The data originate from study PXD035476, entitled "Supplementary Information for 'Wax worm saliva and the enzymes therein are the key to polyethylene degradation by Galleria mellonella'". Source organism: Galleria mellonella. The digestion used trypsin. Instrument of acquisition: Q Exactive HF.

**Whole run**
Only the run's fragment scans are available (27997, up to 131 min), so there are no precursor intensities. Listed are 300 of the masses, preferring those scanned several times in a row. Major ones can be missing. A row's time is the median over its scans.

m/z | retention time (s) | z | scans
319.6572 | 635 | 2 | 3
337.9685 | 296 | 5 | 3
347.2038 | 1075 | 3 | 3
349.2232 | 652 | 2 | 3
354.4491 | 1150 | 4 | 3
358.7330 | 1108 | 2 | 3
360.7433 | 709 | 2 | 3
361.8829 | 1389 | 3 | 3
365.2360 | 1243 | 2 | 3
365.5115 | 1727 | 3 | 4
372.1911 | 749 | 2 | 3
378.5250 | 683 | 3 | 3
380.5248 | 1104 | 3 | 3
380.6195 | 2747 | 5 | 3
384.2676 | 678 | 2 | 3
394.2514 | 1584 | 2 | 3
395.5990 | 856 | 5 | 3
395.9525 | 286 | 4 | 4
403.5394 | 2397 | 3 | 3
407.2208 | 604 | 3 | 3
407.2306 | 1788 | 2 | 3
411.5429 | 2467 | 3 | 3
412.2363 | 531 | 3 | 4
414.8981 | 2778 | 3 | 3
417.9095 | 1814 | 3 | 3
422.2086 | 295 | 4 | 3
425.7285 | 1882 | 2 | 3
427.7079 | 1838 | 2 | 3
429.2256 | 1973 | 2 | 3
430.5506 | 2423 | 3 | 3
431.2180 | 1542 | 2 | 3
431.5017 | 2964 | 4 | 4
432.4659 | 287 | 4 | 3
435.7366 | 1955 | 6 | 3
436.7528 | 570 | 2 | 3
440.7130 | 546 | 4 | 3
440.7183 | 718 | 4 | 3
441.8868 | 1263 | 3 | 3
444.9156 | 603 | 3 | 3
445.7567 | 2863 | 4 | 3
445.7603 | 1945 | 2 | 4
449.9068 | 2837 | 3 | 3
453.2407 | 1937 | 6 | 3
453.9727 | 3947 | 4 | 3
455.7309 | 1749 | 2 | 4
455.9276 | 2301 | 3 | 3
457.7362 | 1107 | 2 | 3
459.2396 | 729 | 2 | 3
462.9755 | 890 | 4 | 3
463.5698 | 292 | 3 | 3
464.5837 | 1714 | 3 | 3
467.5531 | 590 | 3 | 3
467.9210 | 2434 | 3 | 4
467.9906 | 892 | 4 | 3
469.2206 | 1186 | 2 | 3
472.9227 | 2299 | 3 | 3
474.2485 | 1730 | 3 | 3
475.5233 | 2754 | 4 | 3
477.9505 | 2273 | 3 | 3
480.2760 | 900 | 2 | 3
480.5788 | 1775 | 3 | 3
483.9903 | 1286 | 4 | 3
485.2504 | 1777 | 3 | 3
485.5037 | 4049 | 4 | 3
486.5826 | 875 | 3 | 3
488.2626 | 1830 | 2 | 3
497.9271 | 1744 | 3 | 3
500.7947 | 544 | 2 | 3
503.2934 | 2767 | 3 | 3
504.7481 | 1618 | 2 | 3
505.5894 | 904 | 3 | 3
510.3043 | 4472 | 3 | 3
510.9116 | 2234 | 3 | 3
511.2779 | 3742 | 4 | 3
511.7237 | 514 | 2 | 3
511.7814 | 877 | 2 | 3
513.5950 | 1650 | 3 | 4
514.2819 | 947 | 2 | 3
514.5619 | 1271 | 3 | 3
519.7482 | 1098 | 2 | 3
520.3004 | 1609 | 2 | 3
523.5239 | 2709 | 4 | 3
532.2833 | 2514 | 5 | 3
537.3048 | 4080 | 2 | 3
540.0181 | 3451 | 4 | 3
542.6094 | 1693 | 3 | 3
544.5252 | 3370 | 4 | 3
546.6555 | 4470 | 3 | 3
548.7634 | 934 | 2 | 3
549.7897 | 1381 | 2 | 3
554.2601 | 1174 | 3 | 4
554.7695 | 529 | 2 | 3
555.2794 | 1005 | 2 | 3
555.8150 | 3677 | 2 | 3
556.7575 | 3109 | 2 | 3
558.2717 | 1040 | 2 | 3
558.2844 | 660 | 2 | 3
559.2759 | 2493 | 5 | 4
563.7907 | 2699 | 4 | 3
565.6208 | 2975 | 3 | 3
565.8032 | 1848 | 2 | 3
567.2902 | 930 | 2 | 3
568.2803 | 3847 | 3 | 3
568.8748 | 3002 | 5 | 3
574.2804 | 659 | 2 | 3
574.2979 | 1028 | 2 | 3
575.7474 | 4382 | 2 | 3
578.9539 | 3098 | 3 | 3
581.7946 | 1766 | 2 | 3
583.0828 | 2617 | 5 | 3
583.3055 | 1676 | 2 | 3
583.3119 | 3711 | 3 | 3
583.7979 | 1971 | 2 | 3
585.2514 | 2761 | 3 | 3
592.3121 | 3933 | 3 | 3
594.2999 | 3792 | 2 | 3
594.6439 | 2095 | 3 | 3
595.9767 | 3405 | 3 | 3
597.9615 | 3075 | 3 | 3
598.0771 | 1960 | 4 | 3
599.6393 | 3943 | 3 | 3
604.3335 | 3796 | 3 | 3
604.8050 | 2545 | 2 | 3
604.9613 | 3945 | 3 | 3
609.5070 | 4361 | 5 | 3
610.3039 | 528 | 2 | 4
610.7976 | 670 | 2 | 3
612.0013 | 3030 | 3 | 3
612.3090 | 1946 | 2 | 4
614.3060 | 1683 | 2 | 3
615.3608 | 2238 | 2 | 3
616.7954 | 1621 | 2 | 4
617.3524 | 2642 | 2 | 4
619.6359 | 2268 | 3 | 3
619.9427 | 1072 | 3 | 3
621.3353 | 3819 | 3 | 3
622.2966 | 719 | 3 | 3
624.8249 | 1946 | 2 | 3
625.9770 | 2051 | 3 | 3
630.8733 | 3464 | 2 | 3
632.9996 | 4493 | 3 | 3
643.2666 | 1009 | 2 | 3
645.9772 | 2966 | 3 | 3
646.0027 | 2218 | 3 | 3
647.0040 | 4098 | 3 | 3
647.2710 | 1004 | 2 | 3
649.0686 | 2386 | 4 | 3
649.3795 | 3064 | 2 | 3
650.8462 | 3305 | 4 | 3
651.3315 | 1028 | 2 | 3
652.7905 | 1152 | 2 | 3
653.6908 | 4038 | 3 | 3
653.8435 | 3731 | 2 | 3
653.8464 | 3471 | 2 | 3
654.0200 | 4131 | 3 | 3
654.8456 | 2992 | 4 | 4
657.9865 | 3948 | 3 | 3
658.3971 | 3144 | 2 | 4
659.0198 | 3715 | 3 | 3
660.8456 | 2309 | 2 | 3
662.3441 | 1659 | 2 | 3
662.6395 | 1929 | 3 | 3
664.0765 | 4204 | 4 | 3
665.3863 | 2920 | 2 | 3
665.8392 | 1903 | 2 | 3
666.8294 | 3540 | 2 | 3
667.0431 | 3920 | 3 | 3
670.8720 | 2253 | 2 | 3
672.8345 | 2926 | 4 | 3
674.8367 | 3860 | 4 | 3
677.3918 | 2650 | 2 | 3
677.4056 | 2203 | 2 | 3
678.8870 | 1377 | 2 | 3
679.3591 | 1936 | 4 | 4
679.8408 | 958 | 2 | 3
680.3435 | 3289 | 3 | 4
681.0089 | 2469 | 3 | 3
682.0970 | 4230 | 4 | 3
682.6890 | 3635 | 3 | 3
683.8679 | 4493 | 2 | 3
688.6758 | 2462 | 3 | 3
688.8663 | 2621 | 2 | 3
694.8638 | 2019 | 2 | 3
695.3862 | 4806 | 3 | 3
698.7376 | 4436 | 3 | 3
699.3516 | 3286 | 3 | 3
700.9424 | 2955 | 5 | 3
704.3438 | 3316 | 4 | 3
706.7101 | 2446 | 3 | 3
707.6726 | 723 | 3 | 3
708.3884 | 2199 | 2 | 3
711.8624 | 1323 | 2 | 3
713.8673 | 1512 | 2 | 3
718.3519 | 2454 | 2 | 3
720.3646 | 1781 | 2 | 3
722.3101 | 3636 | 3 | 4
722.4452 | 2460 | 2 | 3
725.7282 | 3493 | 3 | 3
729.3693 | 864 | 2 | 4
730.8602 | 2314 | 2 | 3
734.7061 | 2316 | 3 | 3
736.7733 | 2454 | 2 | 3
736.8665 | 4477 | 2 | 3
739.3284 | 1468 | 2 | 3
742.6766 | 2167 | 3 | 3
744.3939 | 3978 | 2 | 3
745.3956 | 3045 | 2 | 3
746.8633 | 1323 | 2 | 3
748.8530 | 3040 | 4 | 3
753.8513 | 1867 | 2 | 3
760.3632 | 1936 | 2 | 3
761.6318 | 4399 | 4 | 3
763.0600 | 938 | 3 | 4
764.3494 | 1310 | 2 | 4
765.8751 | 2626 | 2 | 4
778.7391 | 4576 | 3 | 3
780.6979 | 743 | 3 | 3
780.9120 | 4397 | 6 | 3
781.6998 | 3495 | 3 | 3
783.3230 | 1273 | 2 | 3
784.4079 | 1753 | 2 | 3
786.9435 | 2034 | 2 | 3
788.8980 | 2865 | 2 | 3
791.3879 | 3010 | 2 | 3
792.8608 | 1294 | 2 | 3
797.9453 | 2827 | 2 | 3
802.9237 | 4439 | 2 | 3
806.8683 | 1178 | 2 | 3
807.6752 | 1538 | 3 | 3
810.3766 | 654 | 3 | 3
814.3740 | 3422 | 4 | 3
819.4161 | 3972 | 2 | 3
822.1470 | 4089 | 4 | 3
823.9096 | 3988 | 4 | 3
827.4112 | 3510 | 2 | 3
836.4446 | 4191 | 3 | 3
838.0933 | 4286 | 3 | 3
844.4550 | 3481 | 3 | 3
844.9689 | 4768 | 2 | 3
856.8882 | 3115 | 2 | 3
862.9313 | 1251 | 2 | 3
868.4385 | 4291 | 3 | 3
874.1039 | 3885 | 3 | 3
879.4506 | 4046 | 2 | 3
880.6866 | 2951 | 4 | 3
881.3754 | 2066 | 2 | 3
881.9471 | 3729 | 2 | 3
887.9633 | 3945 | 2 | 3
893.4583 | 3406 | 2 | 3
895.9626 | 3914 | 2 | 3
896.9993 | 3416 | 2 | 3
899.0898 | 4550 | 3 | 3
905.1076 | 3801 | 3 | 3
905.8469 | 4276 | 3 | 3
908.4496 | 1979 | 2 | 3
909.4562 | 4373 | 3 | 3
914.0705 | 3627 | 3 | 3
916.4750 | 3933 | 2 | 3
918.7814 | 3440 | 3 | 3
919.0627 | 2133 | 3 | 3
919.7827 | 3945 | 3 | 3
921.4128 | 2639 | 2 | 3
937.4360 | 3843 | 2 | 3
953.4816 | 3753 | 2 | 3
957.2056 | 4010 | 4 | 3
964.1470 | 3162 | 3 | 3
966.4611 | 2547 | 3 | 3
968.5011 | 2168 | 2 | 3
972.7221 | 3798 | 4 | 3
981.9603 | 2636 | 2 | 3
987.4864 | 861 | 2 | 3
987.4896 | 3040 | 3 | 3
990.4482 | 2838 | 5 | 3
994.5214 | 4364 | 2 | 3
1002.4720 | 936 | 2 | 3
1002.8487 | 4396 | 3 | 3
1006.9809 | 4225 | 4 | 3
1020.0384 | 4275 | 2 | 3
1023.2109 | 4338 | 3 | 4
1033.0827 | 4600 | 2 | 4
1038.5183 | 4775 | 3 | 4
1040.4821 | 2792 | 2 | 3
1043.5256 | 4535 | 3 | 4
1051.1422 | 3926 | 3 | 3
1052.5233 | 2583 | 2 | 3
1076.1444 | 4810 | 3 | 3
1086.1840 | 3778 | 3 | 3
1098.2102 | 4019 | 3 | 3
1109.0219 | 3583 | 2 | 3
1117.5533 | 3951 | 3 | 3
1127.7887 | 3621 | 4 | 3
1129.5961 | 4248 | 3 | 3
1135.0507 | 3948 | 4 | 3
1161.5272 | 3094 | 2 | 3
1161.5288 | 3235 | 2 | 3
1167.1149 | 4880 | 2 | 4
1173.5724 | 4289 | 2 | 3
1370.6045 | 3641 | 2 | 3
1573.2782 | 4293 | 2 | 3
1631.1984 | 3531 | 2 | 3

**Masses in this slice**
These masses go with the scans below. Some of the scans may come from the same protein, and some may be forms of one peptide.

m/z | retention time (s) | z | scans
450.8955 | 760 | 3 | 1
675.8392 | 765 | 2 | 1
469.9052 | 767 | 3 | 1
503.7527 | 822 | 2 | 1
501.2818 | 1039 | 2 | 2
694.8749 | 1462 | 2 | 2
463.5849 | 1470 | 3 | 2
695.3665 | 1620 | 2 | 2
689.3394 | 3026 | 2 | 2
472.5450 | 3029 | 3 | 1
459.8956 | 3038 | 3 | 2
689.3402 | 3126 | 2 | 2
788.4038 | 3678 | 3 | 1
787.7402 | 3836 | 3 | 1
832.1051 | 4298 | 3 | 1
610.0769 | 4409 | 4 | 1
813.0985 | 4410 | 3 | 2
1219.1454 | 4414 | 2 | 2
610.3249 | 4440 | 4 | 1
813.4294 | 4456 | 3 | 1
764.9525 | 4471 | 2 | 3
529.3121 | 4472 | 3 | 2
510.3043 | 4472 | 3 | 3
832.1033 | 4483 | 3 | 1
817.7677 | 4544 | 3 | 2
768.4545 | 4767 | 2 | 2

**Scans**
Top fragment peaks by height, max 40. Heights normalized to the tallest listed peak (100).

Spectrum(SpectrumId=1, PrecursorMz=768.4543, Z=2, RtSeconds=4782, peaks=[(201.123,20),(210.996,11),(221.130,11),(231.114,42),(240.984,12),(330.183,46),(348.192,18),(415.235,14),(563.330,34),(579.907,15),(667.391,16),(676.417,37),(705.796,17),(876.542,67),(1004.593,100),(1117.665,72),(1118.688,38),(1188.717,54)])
Call: FTVALQSLIQFLR (99%)
From: Apolipophorin isoform X1 (LOC113521068, A0A6J1X726)
Ions assigned: 201.12: int TV; 221.13: a2; 231.11: b2-H2O; 330.18: b3-H2O; 348.19: b3; 563.33: y4; 676.42: y5; 876.54: y7; 1004.59: y8; 1117.67: y9; 1188.72: y10

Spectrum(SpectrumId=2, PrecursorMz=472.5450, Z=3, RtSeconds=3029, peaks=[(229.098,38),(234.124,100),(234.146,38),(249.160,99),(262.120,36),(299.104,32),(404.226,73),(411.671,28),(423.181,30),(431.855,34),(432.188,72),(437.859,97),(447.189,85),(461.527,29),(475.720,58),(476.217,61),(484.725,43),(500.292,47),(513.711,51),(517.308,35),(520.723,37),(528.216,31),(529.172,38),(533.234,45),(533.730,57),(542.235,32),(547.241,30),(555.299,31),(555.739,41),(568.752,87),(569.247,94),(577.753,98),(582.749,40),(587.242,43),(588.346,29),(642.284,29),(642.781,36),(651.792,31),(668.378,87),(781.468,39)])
Call: not identified

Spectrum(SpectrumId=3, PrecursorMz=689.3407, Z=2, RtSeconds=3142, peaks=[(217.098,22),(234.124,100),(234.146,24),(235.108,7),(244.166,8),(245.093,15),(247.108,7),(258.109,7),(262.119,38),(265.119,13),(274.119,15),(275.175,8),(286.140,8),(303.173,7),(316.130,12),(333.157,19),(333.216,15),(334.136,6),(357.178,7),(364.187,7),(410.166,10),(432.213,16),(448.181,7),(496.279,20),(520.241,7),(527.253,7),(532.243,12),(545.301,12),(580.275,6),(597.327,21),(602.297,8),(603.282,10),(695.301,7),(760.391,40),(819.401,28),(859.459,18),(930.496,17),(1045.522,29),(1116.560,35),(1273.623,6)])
Call: NFADAVYTYVSK (99%)
From: Apolipophorin isoform X1 (LOC113521068, A0A6J1X726)
Ions assigned: 234.12: a2; 234.15: y2; 245.09: b2-NH3; 247.11: int YT-H2O; 258.11: int ADA; 262.12: b2; 265.12: int YT; 286.14: int DAV; 316.13: b3-NH3; 333.16: b3; 333.22: y3; 357.18: int ADAV; 364.19: int VYT; 448.18: b4; 496.28: y4; 527.25: int VYTY; 597.33: y5; 760.39: y6; 859.46: y7; 930.50: y8; 1045.52: y9; 1116.56: y10

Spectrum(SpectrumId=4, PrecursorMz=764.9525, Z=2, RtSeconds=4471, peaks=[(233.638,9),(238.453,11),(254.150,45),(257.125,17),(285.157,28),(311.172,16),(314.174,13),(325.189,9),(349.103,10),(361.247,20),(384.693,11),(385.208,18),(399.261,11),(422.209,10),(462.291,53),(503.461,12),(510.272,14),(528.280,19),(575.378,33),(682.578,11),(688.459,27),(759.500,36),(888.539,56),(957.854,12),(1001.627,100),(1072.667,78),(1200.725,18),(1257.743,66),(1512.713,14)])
Call: ATVGQALEAIITTIK (99%)
From: Apolipophorin isoform X1 (LOC113521068, A0A6J1X726)
Ions assigned: 254.15: b3-H2O; 257.13: int GQA; 285.16: int VGQ; 311.17: b4-H2O; 314.17: int ALE; 361.25: y3; 385.21: int ALEA; 399.26: int AIIT; 462.29: y4; 510.27: b6-H2O; 528.28: b6; 575.38: y5; 688.46: y6; 759.50: y7; 888.54: y8; 1001.63: y9; 1072.67: y10; 1200.73: y11; 1257.74: y12

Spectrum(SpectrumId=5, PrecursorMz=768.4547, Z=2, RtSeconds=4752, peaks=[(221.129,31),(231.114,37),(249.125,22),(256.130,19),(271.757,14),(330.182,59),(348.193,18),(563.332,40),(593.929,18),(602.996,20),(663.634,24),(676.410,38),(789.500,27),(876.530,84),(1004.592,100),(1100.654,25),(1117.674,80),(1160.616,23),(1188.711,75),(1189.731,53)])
Same precursor as scan 1. Recurring here: that scan's b3, y4, y5, y7, y8, y9 and y10.
Call: FTVALQSLIQFLR (99%)
From: Apolipophorin isoform X1 (LOC113521068, A0A6J1X726)
Ions assigned: 221.13: a2; 231.11: b2-H2O; 249.13: b2; 330.18: b3-H2O; 348.19: b3; 563.33: y4; 676.41: y5; 789.50: y6; 876.53: y7; 1004.59: y8; 1100.65: y9-NH3; 1117.67: y9; 1188.71: y10

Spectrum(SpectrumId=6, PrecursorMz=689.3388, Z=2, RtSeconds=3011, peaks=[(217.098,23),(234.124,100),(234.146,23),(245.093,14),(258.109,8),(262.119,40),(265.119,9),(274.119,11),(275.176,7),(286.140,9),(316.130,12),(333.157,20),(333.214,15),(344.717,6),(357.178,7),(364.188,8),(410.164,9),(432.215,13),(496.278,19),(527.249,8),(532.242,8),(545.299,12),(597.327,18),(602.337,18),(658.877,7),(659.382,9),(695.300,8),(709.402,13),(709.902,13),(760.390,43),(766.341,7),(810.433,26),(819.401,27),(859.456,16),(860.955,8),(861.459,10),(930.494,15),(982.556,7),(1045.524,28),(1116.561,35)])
The same precursor as scan 3, but 2 min earlier. Recurring here: scan 3's y3, y4, y5, y6, y7, y8, y9 and y10.
Call: NFADAVYTYVSK (99%)
From: Apolipophorin isoform X1 (LOC113521068, A0A6J1X726)
Ions assigned: 234.12: a2; 234.15: y2; 245.09: b2-NH3; 258.11: int ADA; 262.12: b2; 265.12: int YT; 286.14: int DAV; 316.13: b3-NH3; 333.16: b3; 333.21: y3; 357.18: int ADAV; 364.19: int VYT; 496.28: y4; 527.25: int VYTY; 597.33: y5; 760.39: y6; 859.46: y7; 930.49: y8; 1045.52: y9; 1116.56: y10

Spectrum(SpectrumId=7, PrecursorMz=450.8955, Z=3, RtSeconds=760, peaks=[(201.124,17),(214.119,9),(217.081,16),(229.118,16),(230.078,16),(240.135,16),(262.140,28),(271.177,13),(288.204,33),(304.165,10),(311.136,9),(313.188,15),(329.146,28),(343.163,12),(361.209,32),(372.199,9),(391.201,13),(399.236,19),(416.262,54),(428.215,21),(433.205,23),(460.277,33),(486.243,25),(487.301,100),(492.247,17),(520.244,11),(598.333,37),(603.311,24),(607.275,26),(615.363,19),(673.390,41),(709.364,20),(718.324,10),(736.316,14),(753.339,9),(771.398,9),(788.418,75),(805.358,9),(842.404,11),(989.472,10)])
Call: SEKFDEQAQLR (99%)
From: Apolipophorin isoform X1 (LOC113521068, A0A6J1X726)
Ions assigned: 217.08: b2; 271.18: y2-NH3; 288.20: y2; 311.14: int EQA-H2O; 313.19: int AQL; 329.15: int EQA; 391.20: int KFD; 399.24: y3-NH3; 416.26: y3; 487.30: y4; 492.25: b4; 520.24: int EKFD; 598.33: y5-NH3; 607.28: b5; 615.36: y5; 736.32: b6; 842.40: y7-NH3; 989.47: y8-NH3
Probable co-eluting peptide: IDNVVVDK (2+, m/z 451.25): 229.12: b2; 262.14: y2; 343.16: b3; 361.21: y3; 460.28: y4; 673.39: y6; 788.42: y7

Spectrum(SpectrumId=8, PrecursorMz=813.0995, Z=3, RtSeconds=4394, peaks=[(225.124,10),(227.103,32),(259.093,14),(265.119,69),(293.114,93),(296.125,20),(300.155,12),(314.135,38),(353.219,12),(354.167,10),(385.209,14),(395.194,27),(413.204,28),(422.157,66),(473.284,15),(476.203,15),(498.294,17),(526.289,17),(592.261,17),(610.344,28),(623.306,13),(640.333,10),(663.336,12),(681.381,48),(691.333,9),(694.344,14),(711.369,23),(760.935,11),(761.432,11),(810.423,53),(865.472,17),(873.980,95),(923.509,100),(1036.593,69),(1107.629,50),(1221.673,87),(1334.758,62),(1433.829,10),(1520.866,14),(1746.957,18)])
Call: YEELGVPESVLNAILEAHNAIR (99%)
From: Apolipophorin isoform X1 (LOC113521068, A0A6J1X726)
Ions assigned: 227.10: int PE; 259.09: int EE; 265.12: a2; 293.11: b2; 296.13: int PES-H2O; 300.16: int ELG; 314.14: int PES; 413.20: int VPES; 422.16: b3; 473.28: y4; 526.29: int PESVL; 592.26: b5; 610.34: y5; 640.33: int PESVLN; 663.34: a6; 681.38: y6; 691.33: b6; 760.94: y14++; 761.43: y14++ M+1; 810.42: y7; 865.47: y16-NH3++; 873.98: y16++; 923.51: y8; 1036.59: y9; 1107.63: y10; 1221.67: y11; 1334.76: y12; 1433.83: y13; 1520.87: y14; 1746.96: y16

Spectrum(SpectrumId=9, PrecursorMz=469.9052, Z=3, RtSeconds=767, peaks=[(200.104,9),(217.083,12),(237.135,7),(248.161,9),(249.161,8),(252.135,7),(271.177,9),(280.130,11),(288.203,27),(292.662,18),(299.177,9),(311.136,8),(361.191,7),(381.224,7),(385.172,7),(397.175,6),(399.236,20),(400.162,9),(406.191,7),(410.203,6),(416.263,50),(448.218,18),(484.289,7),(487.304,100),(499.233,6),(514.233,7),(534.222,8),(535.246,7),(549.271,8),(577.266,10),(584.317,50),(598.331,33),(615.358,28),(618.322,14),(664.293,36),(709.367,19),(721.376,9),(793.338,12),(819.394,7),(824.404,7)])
Call: SEK(+57.02)FDEQAQLR (30%); (+57.02)-SEKFDEQAQLR (5%); other (65%)
The site of the modification is ambiguous.
From: Apolipophorin isoform X1 (LOC113521068, A0A6J1X726), if the peptide is right
Ions assigned for the leading candidate: 200.10: int QA; 217.08: b2; 271.18: y2-NH3; 288.20: y2; 385.17: b3-NH3; 397.18: b6++; 399.24: y3-NH3; 416.26: y3; 448.22: int K(+57.02)FD; 487.30: y4; 549.27: b4; 577.27: int EK(+57.02)FD; 598.33: y5-NH3; 615.36: y5; 664.29: b5; 793.34: b6

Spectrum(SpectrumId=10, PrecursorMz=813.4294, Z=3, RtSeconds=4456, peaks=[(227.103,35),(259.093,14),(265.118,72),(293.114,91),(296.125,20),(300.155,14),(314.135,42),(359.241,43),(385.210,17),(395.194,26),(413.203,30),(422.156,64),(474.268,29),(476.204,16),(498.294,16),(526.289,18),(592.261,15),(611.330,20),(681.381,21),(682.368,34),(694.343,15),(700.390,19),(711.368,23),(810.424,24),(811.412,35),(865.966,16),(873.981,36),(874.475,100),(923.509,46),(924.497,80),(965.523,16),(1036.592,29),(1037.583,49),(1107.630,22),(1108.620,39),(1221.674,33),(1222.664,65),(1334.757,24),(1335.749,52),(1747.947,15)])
Compared with scan 8, the neutral mass is about 0.99 Da heavier. Recurring here: that scan's b2, b3 and b5. Shifted by that mass: scan 8's y4 to 474.27, y5 to 611.33, y6 to 682.37, y7 to 811.41, y8 to 924.50.
Call: YEELGVPESVLNAILEAHN(+0.98)AIR (98%)
From: Apolipophorin isoform X1 (LOC113521068, A0A6J1X726)
Ions assigned: 227.10: int PE; 259.09: int EE; 265.12: a2; 293.11: b2; 296.13: int PES-H2O; 300.16: int ELG; 314.14: int PES; 359.24: y3; 413.20: int VPES; 422.16: b3; 474.27: y4; 526.29: int PESVL; 592.26: b5; 611.33: y5; 682.37: y6; 811.41: y7; 865.97: y16-NH3++; 874.48: y16++; 924.50: y8; 1037.58: y9; 1108.62: y10; 1222.66: y11; 1335.75: y12; 1747.95: y16

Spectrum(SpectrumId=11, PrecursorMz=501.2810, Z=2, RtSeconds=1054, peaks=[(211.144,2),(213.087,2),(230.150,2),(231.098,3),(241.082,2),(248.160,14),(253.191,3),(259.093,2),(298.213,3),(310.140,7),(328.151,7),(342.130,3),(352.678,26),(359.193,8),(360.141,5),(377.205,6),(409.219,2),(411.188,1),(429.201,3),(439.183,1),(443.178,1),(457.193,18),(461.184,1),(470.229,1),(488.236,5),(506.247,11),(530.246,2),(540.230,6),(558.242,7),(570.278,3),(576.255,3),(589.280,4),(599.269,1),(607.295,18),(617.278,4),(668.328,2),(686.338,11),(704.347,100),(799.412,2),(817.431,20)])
Call: ALLPTEETK (99%)
From: Apolipophorin isoform X1 (LOC113521068, A0A6J1X726)
Ions assigned: 211.14: int LP; 213.09: int TE-H2O; 230.15: y2-H2O; 231.10: int TE; 241.08: int EE-H2O; 248.16: y2; 259.09: int EE; 298.21: b3; 310.14: int PTE-H2O; 328.15: int PTE; 342.13: int TEE-H2O; 352.68: y6++; 359.19: y3-H2O; 360.14: int TEE; 377.21: y3; 409.22: y7++; 457.19: int PTEE; 488.24: y4-H2O; 506.25: y4; 558.24: int PTEET; 589.28: y5-H2O; 607.30: y5; 686.34: y6-H2O; 704.35: y6; 817.43: y7

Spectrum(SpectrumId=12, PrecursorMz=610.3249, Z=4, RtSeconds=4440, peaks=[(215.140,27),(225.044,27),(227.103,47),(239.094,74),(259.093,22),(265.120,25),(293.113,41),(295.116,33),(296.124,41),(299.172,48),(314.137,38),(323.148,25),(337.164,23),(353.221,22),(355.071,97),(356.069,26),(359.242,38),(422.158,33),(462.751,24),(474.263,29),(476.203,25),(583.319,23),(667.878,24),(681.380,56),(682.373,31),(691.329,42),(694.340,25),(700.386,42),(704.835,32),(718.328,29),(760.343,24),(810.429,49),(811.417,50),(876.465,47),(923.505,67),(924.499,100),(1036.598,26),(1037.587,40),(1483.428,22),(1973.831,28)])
Call: YEELGVPESVLNAILEAHNAIR selected as M+1 (85%); YEELGVPESVLNAILEAHN(+0.98)AIR (5%)
The 1 Da shift has two readings: isotope or deamidation.
From: Apolipophorin isoform X1 (LOC113521068, A0A6J1X726)
Ions assigned for the leading candidate: 265.12: a2; 293.11: b2; 296.12: int PES-H2O; 299.17: int LNA; 314.14: int PES; 323.15: int AHN; 359.24: y3; 422.16: b3; 667.88: y12++; 681.38: y6; 691.33: b6; 810.43: y7; 923.51: y8; 1036.60: y9

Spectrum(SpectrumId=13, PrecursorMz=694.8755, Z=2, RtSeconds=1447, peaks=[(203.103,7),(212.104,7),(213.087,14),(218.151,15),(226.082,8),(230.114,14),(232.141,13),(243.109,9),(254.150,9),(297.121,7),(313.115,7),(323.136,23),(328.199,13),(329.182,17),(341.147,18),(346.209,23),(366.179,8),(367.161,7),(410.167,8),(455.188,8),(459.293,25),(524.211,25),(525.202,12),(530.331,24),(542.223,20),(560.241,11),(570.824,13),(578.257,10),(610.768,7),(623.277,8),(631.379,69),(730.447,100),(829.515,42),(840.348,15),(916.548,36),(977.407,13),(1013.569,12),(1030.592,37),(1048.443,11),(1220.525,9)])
Call: ETQNSVVTALQAK (99%)
From: Apolipophorin isoform X1 (LOC113521068, A0A6J1X726)
Ions assigned: 203.10: a2; 212.10: int TQ-H2O; 213.09: b2-H2O; 218.15: y2; 230.11: int TQ; 243.11: int QN; 328.20: y3-H2O; 329.18: y3-NH3; 341.15: b3-H2O; 346.21: y3; 455.19: b4-H2O; 459.29: y4; 530.33: y5; 542.22: b5-H2O; 570.82: y11-H2O++; 631.38: y6; 730.45: y7; 829.52: y8; 916.55: y9; 1013.57: y10-NH3; 1030.59: y10
Probable co-eluting peptide: AVTAAHC(+57.02)WFDGR (2+, m/z 695.82): 232.14: y2; 840.35: y6; 977.41: y7; 1048.44: y8; 1220.53: y10

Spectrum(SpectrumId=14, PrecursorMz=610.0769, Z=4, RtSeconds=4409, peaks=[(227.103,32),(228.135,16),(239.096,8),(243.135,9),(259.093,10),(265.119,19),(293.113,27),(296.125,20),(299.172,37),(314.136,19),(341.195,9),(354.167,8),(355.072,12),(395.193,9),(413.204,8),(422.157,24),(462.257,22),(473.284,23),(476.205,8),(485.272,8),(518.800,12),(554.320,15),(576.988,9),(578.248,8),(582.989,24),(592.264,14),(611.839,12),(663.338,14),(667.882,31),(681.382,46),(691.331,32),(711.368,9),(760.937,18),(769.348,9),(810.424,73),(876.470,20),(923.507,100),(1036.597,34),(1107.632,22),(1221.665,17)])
The same neutral mass as scan 8, at another charge and at about the same time. Shared peaks include that scan's y4, y6, y7, y8, y9, y10, y11 and y14++.
Call: YEELGVPESVLNAILEAHNAIR (99%)
From: Apolipophorin isoform X1 (LOC113521068, A0A6J1X726)
Ions assigned: 227.10: int PE; 228.14: int LN; 243.14: int EL; 259.09: int EE; 265.12: a2; 293.11: b2; 296.13: int PES-H2O; 299.17: int LNA; 314.14: int PES; 341.20: y6++; 413.20: int VPES; 422.16: b3; 462.26: y8++; 473.28: y4; 518.80: y9++; 554.32: y10++; 582.99: y16+++; 592.26: b5; 663.34: a6; 667.88: y12++; 681.38: y6; 691.33: b6; 760.94: y14++; 810.42: y7; 923.51: y8; 1036.60: y9; 1107.63: y10; 1221.67: y11

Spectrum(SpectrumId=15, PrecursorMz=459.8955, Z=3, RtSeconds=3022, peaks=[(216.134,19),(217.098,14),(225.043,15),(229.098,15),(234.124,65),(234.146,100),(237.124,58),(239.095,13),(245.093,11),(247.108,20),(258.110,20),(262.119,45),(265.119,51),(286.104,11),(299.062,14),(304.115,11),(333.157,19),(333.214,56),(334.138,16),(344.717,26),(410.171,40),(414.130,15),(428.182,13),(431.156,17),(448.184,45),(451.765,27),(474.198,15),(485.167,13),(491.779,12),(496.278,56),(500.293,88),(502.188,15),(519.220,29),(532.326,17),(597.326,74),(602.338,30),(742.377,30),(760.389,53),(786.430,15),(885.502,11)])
The same neutral mass as scan 6, at another charge and at about the same time. The peaks in common include that scan's b2, b3, y2, y3, y4, y5 and y6.
Call: NFADAVYTYVSK (99%)
From: Apolipophorin isoform X1 (LOC113521068, A0A6J1X726)
Ions assigned: 216.13: y2-H2O; 234.12: a2; 234.15: y2; 237.12: int YT-CO; 245.09: b2-NH3; 247.11: int YT-H2O; 258.11: int ADA; 262.12: b2; 265.12: int YT; 333.16: b3; 333.21: y3; 334.14: int FAD; 410.17: int YTY-H2O; 428.18: int YTY; 431.16: b4-NH3; 448.18: b4; 496.28: y4; 519.22: b5; 597.33: y5; 742.38: y6-H2O; 760.39: y6

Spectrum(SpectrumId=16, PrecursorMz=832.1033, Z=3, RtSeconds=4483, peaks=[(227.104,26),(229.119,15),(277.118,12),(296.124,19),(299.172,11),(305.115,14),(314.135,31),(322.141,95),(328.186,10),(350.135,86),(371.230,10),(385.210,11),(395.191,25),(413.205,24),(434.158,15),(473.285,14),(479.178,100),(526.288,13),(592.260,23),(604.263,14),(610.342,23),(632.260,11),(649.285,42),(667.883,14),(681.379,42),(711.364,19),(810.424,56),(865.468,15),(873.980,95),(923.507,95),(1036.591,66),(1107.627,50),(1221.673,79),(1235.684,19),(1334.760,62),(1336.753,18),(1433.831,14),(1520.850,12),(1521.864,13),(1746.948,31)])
Against scan 14, the neutral mass is about 57.01 Da heavier. Shared peaks include that scan's y4, y6, y7, y8, y9, y10, y11 and y12++. Moved by the same mass: that scan's b3 to 479.18, b5 to 649.29.
Call: (+57.02)-YEELGVPESVLNAILEAHNAIR (55%); YE(+57.02)ELGVPESVLNAILEAHNAIR (15%); other (30%)
The site of the modification is ambiguous.
From: Apolipophorin isoform X1 (LOC113521068, A0A6J1X726), if the peptide is right
Ions assigned for the leading candidate: 227.10: int PE; 296.12: int PES-H2O; 299.17: int LNA; 314.14: int PES; 322.14: a2; 350.14: b2; 413.21: int VPES; 473.29: y4; 479.18: b3; 526.29: int PESVL; 592.26: b4; 610.34: y5; 649.29: b5; 667.88: y12++; 681.38: y6; 810.42: y7; 865.47: y16-NH3++; 873.98: y16++; 923.51: y8; 1036.59: y9; 1107.63: y10; 1221.67: y11; 1334.76: y12; 1433.83: y13; 1520.85: y14; 1521.86: y14 M+1; 1746.95: y16

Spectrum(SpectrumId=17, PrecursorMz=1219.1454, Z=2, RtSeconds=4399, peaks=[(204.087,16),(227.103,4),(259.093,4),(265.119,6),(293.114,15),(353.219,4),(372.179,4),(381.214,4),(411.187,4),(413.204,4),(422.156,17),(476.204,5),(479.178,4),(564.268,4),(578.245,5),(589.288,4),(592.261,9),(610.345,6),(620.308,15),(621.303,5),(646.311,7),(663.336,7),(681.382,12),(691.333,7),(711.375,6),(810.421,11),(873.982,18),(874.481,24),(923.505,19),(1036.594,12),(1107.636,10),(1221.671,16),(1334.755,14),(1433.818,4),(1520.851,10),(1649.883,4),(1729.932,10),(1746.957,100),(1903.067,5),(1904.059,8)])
The same neutral mass as scan 8, in a different charge state and at about the same time. The peaks in common include that scan's y9, y10, y11, y12, y13, y14, y16 and y16++.
Call: YEELGVPESVLNAILEAHNAIR (99%)
From: Apolipophorin isoform X1 (LOC113521068, A0A6J1X726)
Ions assigned: 227.10: int PE; 259.09: int EE; 265.12: a2; 293.11: b2; 372.18: int EEL; 413.20: int VPES; 422.16: b3; 564.27: a5; 592.26: b5; 610.35: y5; 663.34: a6; 681.38: y6; 691.33: b6; 810.42: y7; 873.98: y16++; 874.48: y16++ M+1; 923.51: y8; 1036.59: y9; 1107.64: y10; 1221.67: y11; 1334.76: y12; 1433.82: y13; 1520.85: y14; 1649.88: y15; 1729.93: y16-NH3; 1746.96: y16; 1903.07: y18; 1904.06: y18 M+1

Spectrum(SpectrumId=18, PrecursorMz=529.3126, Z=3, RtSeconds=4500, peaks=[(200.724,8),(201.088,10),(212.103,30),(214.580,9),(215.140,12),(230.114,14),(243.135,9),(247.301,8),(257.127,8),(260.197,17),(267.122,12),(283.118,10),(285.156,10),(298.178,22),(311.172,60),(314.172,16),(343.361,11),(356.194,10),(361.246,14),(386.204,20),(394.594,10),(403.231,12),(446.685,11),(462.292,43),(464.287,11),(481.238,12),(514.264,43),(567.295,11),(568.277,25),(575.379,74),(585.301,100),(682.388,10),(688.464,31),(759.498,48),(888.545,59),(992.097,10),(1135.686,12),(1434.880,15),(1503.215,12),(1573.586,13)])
Compared with scan 4, the neutral mass is about 57.03 Da heavier. Recurring here: that scan's y3, y4, y5, y6, y7 and y8. Moved by the same mass: scan 4's b6 to 585.30.
Call: (+57.02)-ATVGQALEAIITTIK (75%); other (25%)
From: Apolipophorin isoform X1 (LOC113521068, A0A6J1X726), if the peptide is right
Ions assigned: 201.09: int EA; 212.10: b2-H2O; 215.14: int IT; 230.11: b2; 243.14: int LE; 257.13: int GQA; 260.20: y2; 285.16: int VGQ; 311.17: b3-H2O; 314.17: int ALE; 356.19: int VGQA; 361.25: y3; 386.20: b4; 462.29: y4; 514.26: b5; 567.30: b6-H2O; 568.28: b6-NH3; 575.38: y5; 585.30: b6; 688.46: y6; 759.50: y7; 888.55: y8

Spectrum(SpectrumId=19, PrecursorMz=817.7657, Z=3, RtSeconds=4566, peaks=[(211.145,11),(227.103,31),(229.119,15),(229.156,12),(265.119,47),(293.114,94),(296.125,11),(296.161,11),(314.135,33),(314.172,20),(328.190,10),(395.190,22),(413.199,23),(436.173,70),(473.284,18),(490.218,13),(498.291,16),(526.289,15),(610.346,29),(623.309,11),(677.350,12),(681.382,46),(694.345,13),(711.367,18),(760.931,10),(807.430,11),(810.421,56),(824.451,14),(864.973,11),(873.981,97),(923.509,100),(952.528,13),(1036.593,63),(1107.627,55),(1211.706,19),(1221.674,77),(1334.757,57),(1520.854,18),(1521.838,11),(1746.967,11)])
Compared with scan 14, this peptide measures about 14.00 Da heavier. Recurring here: scan 14's y4, y6, y7, y8, y9, y10, y11 and y14++.
Call: YEE(+14.02)LGVPESVLNAILEAHNAIR (90%)
From: Apolipophorin isoform X1 (LOC113521068, A0A6J1X726)
Ions assigned: 227.10: int PE; 265.12: a2; 293.11: b2; 296.13: int PES-H2O; 296.16: int E(+14.02)LG-H2O; 314.14: int PES; 314.17: int E(+14.02)LG; 436.17: b3; 473.28: y4; 526.29: int PESVL; 610.35: y5; 681.38: y6; 760.93: y14++; 810.42: y7; 864.97: y16-H2O++; 873.98: y16++; 923.51: y8; 1036.59: y9; 1107.63: y10; 1221.67: y11; 1334.76: y12; 1520.85: y14; 1746.97: y16

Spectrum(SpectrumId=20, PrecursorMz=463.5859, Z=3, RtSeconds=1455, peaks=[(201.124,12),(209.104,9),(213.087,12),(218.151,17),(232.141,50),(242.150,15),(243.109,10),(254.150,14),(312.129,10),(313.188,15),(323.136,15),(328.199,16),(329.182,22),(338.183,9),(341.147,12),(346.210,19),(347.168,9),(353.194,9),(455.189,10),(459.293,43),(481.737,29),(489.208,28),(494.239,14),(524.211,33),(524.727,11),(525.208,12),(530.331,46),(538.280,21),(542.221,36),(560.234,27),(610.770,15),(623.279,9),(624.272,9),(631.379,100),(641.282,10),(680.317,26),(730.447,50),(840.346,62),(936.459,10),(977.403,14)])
The same neutral mass as scan 13, in a different charge state and at about the same time. Recurring here: scan 13's y2, y3, y4, y5, y6 and y7.
Call: ETQNSVVTALQAK (99%)
From: Apolipophorin isoform X1 (LOC113521068, A0A6J1X726)
Ions assigned: 201.12: y2-NH3; 213.09: b2-H2O; 218.15: y2; 242.15: int LQ; 243.11: int QN; 313.19: int ALQ; 328.20: y3-H2O; 329.18: y3-NH3; 341.15: b3-H2O; 346.21: y3; 455.19: b4-H2O; 459.29: y4; 530.33: y5; 542.22: b5-H2O; 560.23: b5; 631.38: y6; 730.45: y7
Probable co-eluting peptide: AVTAAHC(+57.02)WFDGR (3+, m/z 464.22): 232.14: y2; 347.17: y3; 494.24: y4; 680.32: y5; 840.35: y6; 977.40: y7

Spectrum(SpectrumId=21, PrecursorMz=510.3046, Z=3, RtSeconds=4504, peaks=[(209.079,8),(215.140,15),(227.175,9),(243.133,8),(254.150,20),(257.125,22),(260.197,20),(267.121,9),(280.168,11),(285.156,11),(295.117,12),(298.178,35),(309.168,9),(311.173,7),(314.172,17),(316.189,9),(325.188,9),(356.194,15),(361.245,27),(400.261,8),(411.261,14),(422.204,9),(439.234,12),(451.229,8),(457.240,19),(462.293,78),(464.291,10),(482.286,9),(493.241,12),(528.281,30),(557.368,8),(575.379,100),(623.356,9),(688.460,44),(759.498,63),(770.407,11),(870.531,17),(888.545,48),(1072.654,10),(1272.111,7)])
Same neutral mass as scan 4, in a different charge state. Recurring here: that scan's b6, y3, y4, y5, y6, y7, y8 and y10.
Call: ATVGQALEAIITTIK (99%)
From: Apolipophorin isoform X1 (LOC113521068, A0A6J1X726)
Ions assigned: 215.14: int IT; 227.18: int II; 243.13: int LE; 254.15: b3-H2O; 257.13: int GQA; 260.20: y2; 285.16: int VGQ; 298.18: int ITT-H2O; 311.17: b4-H2O; 314.17: int ALE; 316.19: int ITT; 356.19: int VGQA; 361.25: y3; 439.23: b5-H2O; 457.24: b5; 462.29: y4; 528.28: b6; 557.37: y5-H2O; 575.38: y5; 623.36: b7-H2O; 688.46: y6; 759.50: y7; 770.41: b8; 870.53: y8-H2O; 888.55: y8; 1072.65: y10

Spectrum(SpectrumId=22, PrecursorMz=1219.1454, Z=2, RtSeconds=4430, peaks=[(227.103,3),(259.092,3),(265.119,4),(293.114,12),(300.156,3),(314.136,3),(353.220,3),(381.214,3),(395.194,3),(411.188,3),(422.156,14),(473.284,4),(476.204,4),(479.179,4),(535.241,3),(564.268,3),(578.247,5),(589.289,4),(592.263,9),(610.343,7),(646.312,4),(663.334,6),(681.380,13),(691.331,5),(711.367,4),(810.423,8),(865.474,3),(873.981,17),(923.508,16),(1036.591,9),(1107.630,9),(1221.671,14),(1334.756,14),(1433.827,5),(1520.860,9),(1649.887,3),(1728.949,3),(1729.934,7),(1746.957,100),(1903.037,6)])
The same precursor as scan 17. Shared peaks include that scan's y11, y12, y13, y14, y15, y16, y16++ and y18.
Call: YEELGVPESVLNAILEAHNAIR (99%)
From: Apolipophorin isoform X1 (LOC113521068, A0A6J1X726)
Ions assigned: 227.10: int PE; 259.09: int EE; 265.12: a2; 293.11: b2; 300.16: int ELG; 314.14: int PES; 422.16: b3; 473.28: y4; 535.24: b4; 564.27: a5; 592.26: b5; 610.34: y5; 663.33: a6; 681.38: y6; 691.33: b6; 810.42: y7; 865.47: y16-NH3++; 873.98: y16++; 923.51: y8; 1036.59: y9; 1107.63: y10; 1221.67: y11; 1334.76: y12; 1433.83: y13; 1520.86: y14; 1649.89: y15; 1728.95: y16-H2O; 1729.93: y16-NH3; 1746.96: y16; 1903.04: y18

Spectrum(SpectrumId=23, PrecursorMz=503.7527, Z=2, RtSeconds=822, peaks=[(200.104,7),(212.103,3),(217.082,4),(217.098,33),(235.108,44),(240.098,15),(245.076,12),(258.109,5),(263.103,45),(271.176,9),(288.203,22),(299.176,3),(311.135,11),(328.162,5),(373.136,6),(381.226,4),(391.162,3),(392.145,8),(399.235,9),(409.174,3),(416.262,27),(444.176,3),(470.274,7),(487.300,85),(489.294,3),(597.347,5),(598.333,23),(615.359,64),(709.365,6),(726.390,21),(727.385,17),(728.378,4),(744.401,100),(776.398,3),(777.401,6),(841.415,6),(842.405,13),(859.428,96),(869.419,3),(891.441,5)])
Compared with scan 7, the neutral mass is about 344.17 Da lighter. Shared peaks include that scan's y2, y3, y4 and y5. Moved by the same mass: scan 7's b5 to 263.10 (b2 here), b6 to 392.15 (b3 here).
Call: FDEQAQLR (99%)
From: Apolipophorin isoform X1 (LOC113521068, A0A6J1X726)
Ions assigned: 200.10: int QA; 217.08: int DE-CO; 235.11: a2; 240.10: int EQ-H2O; 245.08: int DE; 258.11: int EQ; 263.10: b2; 271.18: y2-NH3; 288.20: y2; 328.16: int QAQ; 373.14: int DEQ; 392.15: b3; 399.24: y3-NH3; 416.26: y3; 444.18: int DEQA; 470.27: y4-NH3; 487.30: y4; 598.33: y5-NH3; 615.36: y5; 726.39: y6-H2O; 744.40: y6; 841.42: y7-H2O; 842.41: y7-NH3; 859.43: y7

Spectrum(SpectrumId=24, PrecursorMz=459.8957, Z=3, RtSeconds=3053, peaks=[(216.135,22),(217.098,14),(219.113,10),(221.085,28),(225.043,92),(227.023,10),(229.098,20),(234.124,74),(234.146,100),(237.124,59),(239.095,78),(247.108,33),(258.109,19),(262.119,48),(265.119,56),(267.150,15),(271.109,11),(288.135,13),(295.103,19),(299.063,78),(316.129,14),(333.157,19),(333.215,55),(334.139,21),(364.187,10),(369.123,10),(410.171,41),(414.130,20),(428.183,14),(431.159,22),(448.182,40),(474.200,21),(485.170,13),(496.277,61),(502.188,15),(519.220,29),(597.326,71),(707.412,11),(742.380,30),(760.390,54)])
The same precursor as scan 15. Shared peaks include that scan's b3, b4, b5, y2, y3, y4, y5 and y6.
Call: NFADAVYTYVSK (99%)
From: Apolipophorin isoform X1 (LOC113521068, A0A6J1X726)
Ions assigned: 216.14: y2-H2O; 219.11: int FA; 234.12: a2; 234.15: y2; 237.12: int YT-CO; 247.11: int YT-H2O; 258.11: int ADA; 262.12: b2; 265.12: int YT; 316.13: b3-NH3; 333.16: b3; 333.22: y3; 334.14: int FAD; 364.19: int VYT; 410.17: int YTY-H2O; 428.18: int YTY; 431.16: b4-NH3; 448.18: b4; 496.28: y4; 519.22: b5; 597.33: y5; 742.38: y6-H2O; 760.39: y6

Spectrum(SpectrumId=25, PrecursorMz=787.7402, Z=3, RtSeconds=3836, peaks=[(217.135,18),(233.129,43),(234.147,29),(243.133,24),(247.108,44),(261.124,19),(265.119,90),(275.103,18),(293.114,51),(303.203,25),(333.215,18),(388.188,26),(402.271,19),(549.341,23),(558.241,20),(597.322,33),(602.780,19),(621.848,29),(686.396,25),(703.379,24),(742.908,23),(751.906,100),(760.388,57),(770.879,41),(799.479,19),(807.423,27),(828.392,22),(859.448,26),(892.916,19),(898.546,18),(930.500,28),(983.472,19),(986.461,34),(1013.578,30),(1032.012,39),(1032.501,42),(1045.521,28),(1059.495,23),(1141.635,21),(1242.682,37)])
Call: ALLPTEETKNFADAVYTYVSK selected as M+1 (85%); other (15%)
From: Apolipophorin isoform X1 (LOC113521068, A0A6J1X726)
Ions assigned: 234.15: y2; 333.22: y3; 558.24: int PTEET; 597.32: y5; 760.39: y6; 859.45: y7; 930.50: y8; 983.47: y17++; 1032.01: y18++; 1045.52: y9

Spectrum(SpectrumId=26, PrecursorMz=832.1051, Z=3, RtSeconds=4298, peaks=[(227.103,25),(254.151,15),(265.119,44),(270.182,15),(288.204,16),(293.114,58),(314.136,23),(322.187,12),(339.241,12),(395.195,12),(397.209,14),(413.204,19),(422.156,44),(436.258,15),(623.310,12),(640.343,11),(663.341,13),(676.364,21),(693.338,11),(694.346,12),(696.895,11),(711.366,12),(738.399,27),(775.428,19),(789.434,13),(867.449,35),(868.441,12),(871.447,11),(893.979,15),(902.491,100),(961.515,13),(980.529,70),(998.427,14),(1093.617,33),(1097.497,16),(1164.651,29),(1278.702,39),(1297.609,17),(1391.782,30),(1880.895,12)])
Against scan 14, this peptide measures about 57.01 Da heavier. Shared peaks include scan 14's b2 and b3. Shifted by that mass: scan 14's y6 to 738.40, y7 to 867.45, y8 to 980.53, y9 to 1093.62, y10 to 1164.65.
Call: YEELGVPESVLNAILEAH(+57.02)NAIR (70%); other (30%)
From: Apolipophorin isoform X1 (LOC113521068, A0A6J1X726), if the peptide is right
Ions assigned: 227.10: int PE; 254.15: int GVP; 265.12: a2; 270.18: int LGV; 288.20: y2; 293.11: b2; 314.14: int PES; 413.20: int VPES; 422.16: b3; 738.40: y6; 789.43: y14++; 867.45: y7; 893.98: y16-NH3++; 902.49: y16++; 980.53: y8; 1093.62: y9; 1164.65: y10; 1278.70: y11; 1391.78: y12

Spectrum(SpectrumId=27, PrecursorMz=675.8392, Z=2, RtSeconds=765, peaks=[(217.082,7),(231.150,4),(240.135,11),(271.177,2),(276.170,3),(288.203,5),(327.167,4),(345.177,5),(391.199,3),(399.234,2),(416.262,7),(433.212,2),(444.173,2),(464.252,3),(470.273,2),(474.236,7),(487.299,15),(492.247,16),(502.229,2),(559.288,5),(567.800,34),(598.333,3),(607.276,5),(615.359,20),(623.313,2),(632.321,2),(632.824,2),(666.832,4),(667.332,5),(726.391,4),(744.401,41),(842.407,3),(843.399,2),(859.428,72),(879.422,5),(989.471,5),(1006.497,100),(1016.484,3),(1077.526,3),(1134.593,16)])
Same neutral mass as scan 7, at another charge and at about the same time. The peaks in common include scan 7's b2, b4, b5, y2, y3, y4 and y5.
Call: SEKFDEQAQLR (99%)
From: Apolipophorin isoform X1 (LOC113521068, A0A6J1X726)
Ions assigned: 217.08: b2; 271.18: y2-NH3; 276.17: int KF; 288.20: y2; 327.17: b3-H2O; 345.18: b3; 391.20: int KFD; 399.23: y3-NH3; 416.26: y3; 444.17: int DEQA; 464.25: a4; 470.27: y4-NH3; 474.24: b4-H2O; 487.30: y4; 492.25: b4; 559.29: y9-NH3++; 567.80: y9++; 598.33: y5-NH3; 607.28: b5; 615.36: y5; 623.31: y10-H2O++; 632.32: y10++; 632.82: y10++ M+1; 666.83: parent-H2O++; 667.33: parent-H2O++ M+1; 726.39: y6-H2O; 744.40: y6; 842.41: y7-NH3; 859.43: y7; 989.47: y8-NH3; 1006.50: y8; 1134.59: y9

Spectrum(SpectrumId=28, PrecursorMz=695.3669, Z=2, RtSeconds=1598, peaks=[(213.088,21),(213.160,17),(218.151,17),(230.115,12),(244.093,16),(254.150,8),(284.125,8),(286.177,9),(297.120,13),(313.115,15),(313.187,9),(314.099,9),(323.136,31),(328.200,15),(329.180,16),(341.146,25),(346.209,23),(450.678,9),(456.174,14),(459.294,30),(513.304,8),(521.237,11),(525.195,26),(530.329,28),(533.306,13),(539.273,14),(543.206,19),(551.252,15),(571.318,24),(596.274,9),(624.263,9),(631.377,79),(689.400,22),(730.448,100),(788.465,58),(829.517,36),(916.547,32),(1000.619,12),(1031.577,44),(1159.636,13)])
Against scan 13, this peptide measures about 0.98 Da heavier. Recurring here: that scan's y2, y3, y4, y5, y6, y7, y8 and y9. Moved by the same mass: scan 13's y10 to 1031.58.
Call: ETQN(+0.98)SVVTALQAK (99%)
From: Apolipophorin isoform X1 (LOC113521068, A0A6J1X726)
Ions assigned: 213.09: b2-H2O; 218.15: y2; 230.12: int TQ; 244.09: int QN(+0.98); 286.18: int SVV; 313.19: int ALQ; 328.20: y3-H2O; 329.18: y3-NH3; 341.15: b3-H2O; 346.21: y3; 456.17: b4-H2O; 459.29: y4; 513.30: y5-NH3; 530.33: y5; 543.21: b5-H2O; 571.32: y11-H2O++; 631.38: y6; 730.45: y7; 829.52: y8; 916.55: y9; 1031.58: y10; 1159.64: y11

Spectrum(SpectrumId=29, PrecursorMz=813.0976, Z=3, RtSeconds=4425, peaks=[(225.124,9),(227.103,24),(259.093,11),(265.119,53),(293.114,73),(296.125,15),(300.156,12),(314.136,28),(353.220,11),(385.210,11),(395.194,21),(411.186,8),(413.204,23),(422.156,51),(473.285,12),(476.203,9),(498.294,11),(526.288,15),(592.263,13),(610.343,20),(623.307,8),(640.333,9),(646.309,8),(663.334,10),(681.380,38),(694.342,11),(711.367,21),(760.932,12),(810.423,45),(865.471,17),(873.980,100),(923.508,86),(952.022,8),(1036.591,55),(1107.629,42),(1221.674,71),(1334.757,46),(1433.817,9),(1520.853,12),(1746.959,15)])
Same neutral mass as scan 17, in a different charge state and at about the same time. The peaks in common include scan 17's y9, y10, y11, y12, y13, y14, y16 and y16++.
Call: YEELGVPESVLNAILEAHNAIR (99%)
From: Apolipophorin isoform X1 (LOC113521068, A0A6J1X726)
Ions assigned: 227.10: int PE; 259.09: int EE; 265.12: a2; 293.11: b2; 296.13: int PES-H2O; 300.16: int ELG; 314.14: int PES; 413.20: int VPES; 422.16: b3; 473.29: y4; 526.29: int PESVL; 592.26: b5; 610.34: y5; 640.33: int PESVLN; 681.38: y6; 760.93: y14++; 810.42: y7; 865.47: y16-NH3++; 873.98: y16++; 923.51: y8; 952.02: y18++; 1036.59: y9; 1107.63: y10; 1221.67: y11; 1334.76: y12; 1433.82: y13; 1520.85: y14; 1746.96: y16

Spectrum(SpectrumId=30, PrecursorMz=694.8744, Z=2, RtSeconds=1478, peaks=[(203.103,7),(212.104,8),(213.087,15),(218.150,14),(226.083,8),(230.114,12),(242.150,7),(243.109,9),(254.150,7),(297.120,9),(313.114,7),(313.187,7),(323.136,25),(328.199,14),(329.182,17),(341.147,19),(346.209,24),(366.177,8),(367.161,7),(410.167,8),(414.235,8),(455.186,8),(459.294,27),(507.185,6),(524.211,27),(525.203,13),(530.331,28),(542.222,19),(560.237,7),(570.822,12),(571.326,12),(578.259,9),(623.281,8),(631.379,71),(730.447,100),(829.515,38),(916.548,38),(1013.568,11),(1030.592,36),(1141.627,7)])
The same neutral mass as scan 20, in a different charge state and at about the same time. Shared peaks include scan 20's b5, y2, y3, y4, y5, y6 and y7.
Call: ETQNSVVTALQAK (99%)
From: Apolipophorin isoform X1 (LOC113521068, A0A6J1X726)
Ions assigned: 203.10: a2; 212.10: int TQ-H2O; 213.09: b2-H2O; 218.15: y2; 230.11: int TQ; 242.15: int LQ; 243.11: int QN; 313.19: int ALQ; 328.20: y3-H2O; 329.18: y3-NH3; 341.15: b3-H2O; 346.21: y3; 414.24: int TALQ; 455.19: b4-H2O; 459.29: y4; 530.33: y5; 542.22: b5-H2O; 560.24: b5; 570.82: y11-H2O++; 571.33: y11-H2O++ M+1; 631.38: y6; 730.45: y7; 829.52: y8; 916.55: y9; 1013.57: y10-NH3; 1030.59: y10; 1141.63: y11-NH3

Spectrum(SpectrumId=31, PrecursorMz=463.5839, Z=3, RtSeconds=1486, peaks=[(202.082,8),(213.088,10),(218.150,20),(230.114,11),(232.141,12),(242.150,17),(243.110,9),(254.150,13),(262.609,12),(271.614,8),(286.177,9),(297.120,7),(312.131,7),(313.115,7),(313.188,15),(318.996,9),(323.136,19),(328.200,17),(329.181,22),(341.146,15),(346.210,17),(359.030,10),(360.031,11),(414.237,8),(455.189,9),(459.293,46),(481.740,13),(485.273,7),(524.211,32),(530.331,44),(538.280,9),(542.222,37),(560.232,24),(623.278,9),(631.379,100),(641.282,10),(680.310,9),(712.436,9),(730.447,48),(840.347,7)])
Same neutral mass as scan 30, at another charge and at about the same time. The peaks in common include scan 30's b5, y2, y3, y4, y5, y6 and y7.
Call: ETQNSVVTALQAK (99%)
From: Apolipophorin isoform X1 (LOC113521068, A0A6J1X726)
Ions assigned: 202.08: int NS; 213.09: b2-H2O; 218.15: y2; 230.11: int TQ; 242.15: int LQ; 243.11: int QN; 286.18: int SVV; 313.19: int ALQ; 328.20: y3-H2O; 329.18: y3-NH3; 341.15: b3-H2O; 346.21: y3; 414.24: int TALQ; 455.19: b4-H2O; 459.29: y4; 530.33: y5; 542.22: b5-H2O; 560.23: b5; 631.38: y6; 712.44: y7-H2O; 730.45: y7

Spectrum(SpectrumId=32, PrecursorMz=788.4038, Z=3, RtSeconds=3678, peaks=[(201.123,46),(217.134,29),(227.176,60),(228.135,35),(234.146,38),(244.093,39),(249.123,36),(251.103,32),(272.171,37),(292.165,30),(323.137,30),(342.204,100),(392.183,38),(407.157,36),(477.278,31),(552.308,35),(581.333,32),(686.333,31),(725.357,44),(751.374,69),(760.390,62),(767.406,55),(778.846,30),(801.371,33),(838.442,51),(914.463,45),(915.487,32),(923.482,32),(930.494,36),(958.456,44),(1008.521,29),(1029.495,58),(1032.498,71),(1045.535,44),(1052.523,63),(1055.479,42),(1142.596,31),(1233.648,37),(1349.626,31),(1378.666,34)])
Call: ALLPTEETKN(+0.98)FADAVYTYVSK selected as M+2 (75%); other (25%)
From: Apolipophorin isoform X1 (LOC113521068, A0A6J1X726), if the peptide is right
Ions assigned: 234.15: y2; 760.39: y6; 930.49: y8; 1032.50: y18++; 1045.54: y9; 1378.67: y12

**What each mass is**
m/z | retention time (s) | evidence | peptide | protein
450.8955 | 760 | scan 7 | SEKFDEQAQLR | Apolipophorin isoform X1 (A0A6J1X726)
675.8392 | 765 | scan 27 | SEKFDEQAQLR | Apolipophorin isoform X1 (A0A6J1X726)
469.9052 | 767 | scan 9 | SEK(+57.02)FDEQAQLR (only a guess) | Apolipophorin isoform X1 (A0A6J1X726), if the peptide is right
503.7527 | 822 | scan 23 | FDEQAQLR | Apolipophorin isoform X1 (A0A6J1X726)
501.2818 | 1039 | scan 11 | ALLPTEETK | Apolipophorin isoform X1 (A0A6J1X726)
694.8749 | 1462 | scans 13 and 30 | ETQNSVVTALQAK | Apolipophorin isoform X1 (A0A6J1X726)
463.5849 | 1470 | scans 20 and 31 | ETQNSVVTALQAK | Apolipophorin isoform X1 (A0A6J1X726)
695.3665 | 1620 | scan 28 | ETQN(+0.98)SVVTALQAK | Apolipophorin isoform X1 (A0A6J1X726)
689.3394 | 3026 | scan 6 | NFADAVYTYVSK | Apolipophorin isoform X1 (A0A6J1X726)
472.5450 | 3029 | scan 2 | unknown | -
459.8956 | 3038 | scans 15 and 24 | NFADAVYTYVSK | Apolipophorin isoform X1 (A0A6J1X726)
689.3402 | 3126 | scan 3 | NFADAVYTYVSK | Apolipophorin isoform X1 (A0A6J1X726)
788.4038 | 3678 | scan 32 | ALLPTEETKN(+0.98)FADAVYTYVSK selected as M+2 (uncertain) | Apolipophorin isoform X1 (A0A6J1X726), if the peptide is right
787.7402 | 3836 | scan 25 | ALLPTEETKNFADAVYTYVSK selected as M+1 | Apolipophorin isoform X1 (A0A6J1X726)
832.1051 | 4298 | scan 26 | YEELGVPESVLNAILEAH(+57.02)NAIR (uncertain) | Apolipophorin isoform X1 (A0A6J1X726), if the peptide is right
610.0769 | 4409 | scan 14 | YEELGVPESVLNAILEAHNAIR | Apolipophorin isoform X1 (A0A6J1X726)
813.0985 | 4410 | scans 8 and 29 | YEELGVPESVLNAILEAHNAIR | Apolipophorin isoform X1 (A0A6J1X726)
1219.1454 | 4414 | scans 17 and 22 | YEELGVPESVLNAILEAHNAIR | Apolipophorin isoform X1 (A0A6J1X726)
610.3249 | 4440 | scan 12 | YEELGVPESVLNAILEAHNAIR selected as M+1 | Apolipophorin isoform X1 (A0A6J1X726)
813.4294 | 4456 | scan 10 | YEELGVPESVLNAILEAHN(+0.98)AIR | Apolipophorin isoform X1 (A0A6J1X726)
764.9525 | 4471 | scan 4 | ATVGQALEAIITTIK | Apolipophorin isoform X1 (A0A6J1X726)
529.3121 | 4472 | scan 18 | (+57.02)-ATVGQALEAIITTIK (uncertain) | Apolipophorin isoform X1 (A0A6J1X726), if the peptide is right
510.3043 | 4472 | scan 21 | ATVGQALEAIITTIK | Apolipophorin isoform X1 (A0A6J1X726)
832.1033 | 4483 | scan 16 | (+57.02)-YEELGVPESVLNAILEAHNAIR (uncertain) | Apolipophorin isoform X1 (A0A6J1X726), if the peptide is right
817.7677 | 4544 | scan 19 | YEE(+14.02)LGVPESVLNAILEAHNAIR | Apolipophorin isoform X1 (A0A6J1X726)
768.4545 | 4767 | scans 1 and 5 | FTVALQSLIQFLR | Apolipophorin isoform X1 (A0A6J1X726)

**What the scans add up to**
- Scans 1, 3, 4, 5, 6, 7, 8, 10, 11, 12, 13, 14, 15, 17, 19, 20, 21, 22, 23, 24, 25, 27, 28, 29, 30 and 31: 9 peptides of Apolipophorin isoform X1 (LOC113521068, A0A6J1X726). These scans cover residues 2563-2633, 2637-2647 and 2653-2665 of its 3305 residues. Scans 9, 16, 18, 26 and 32 may belong here too.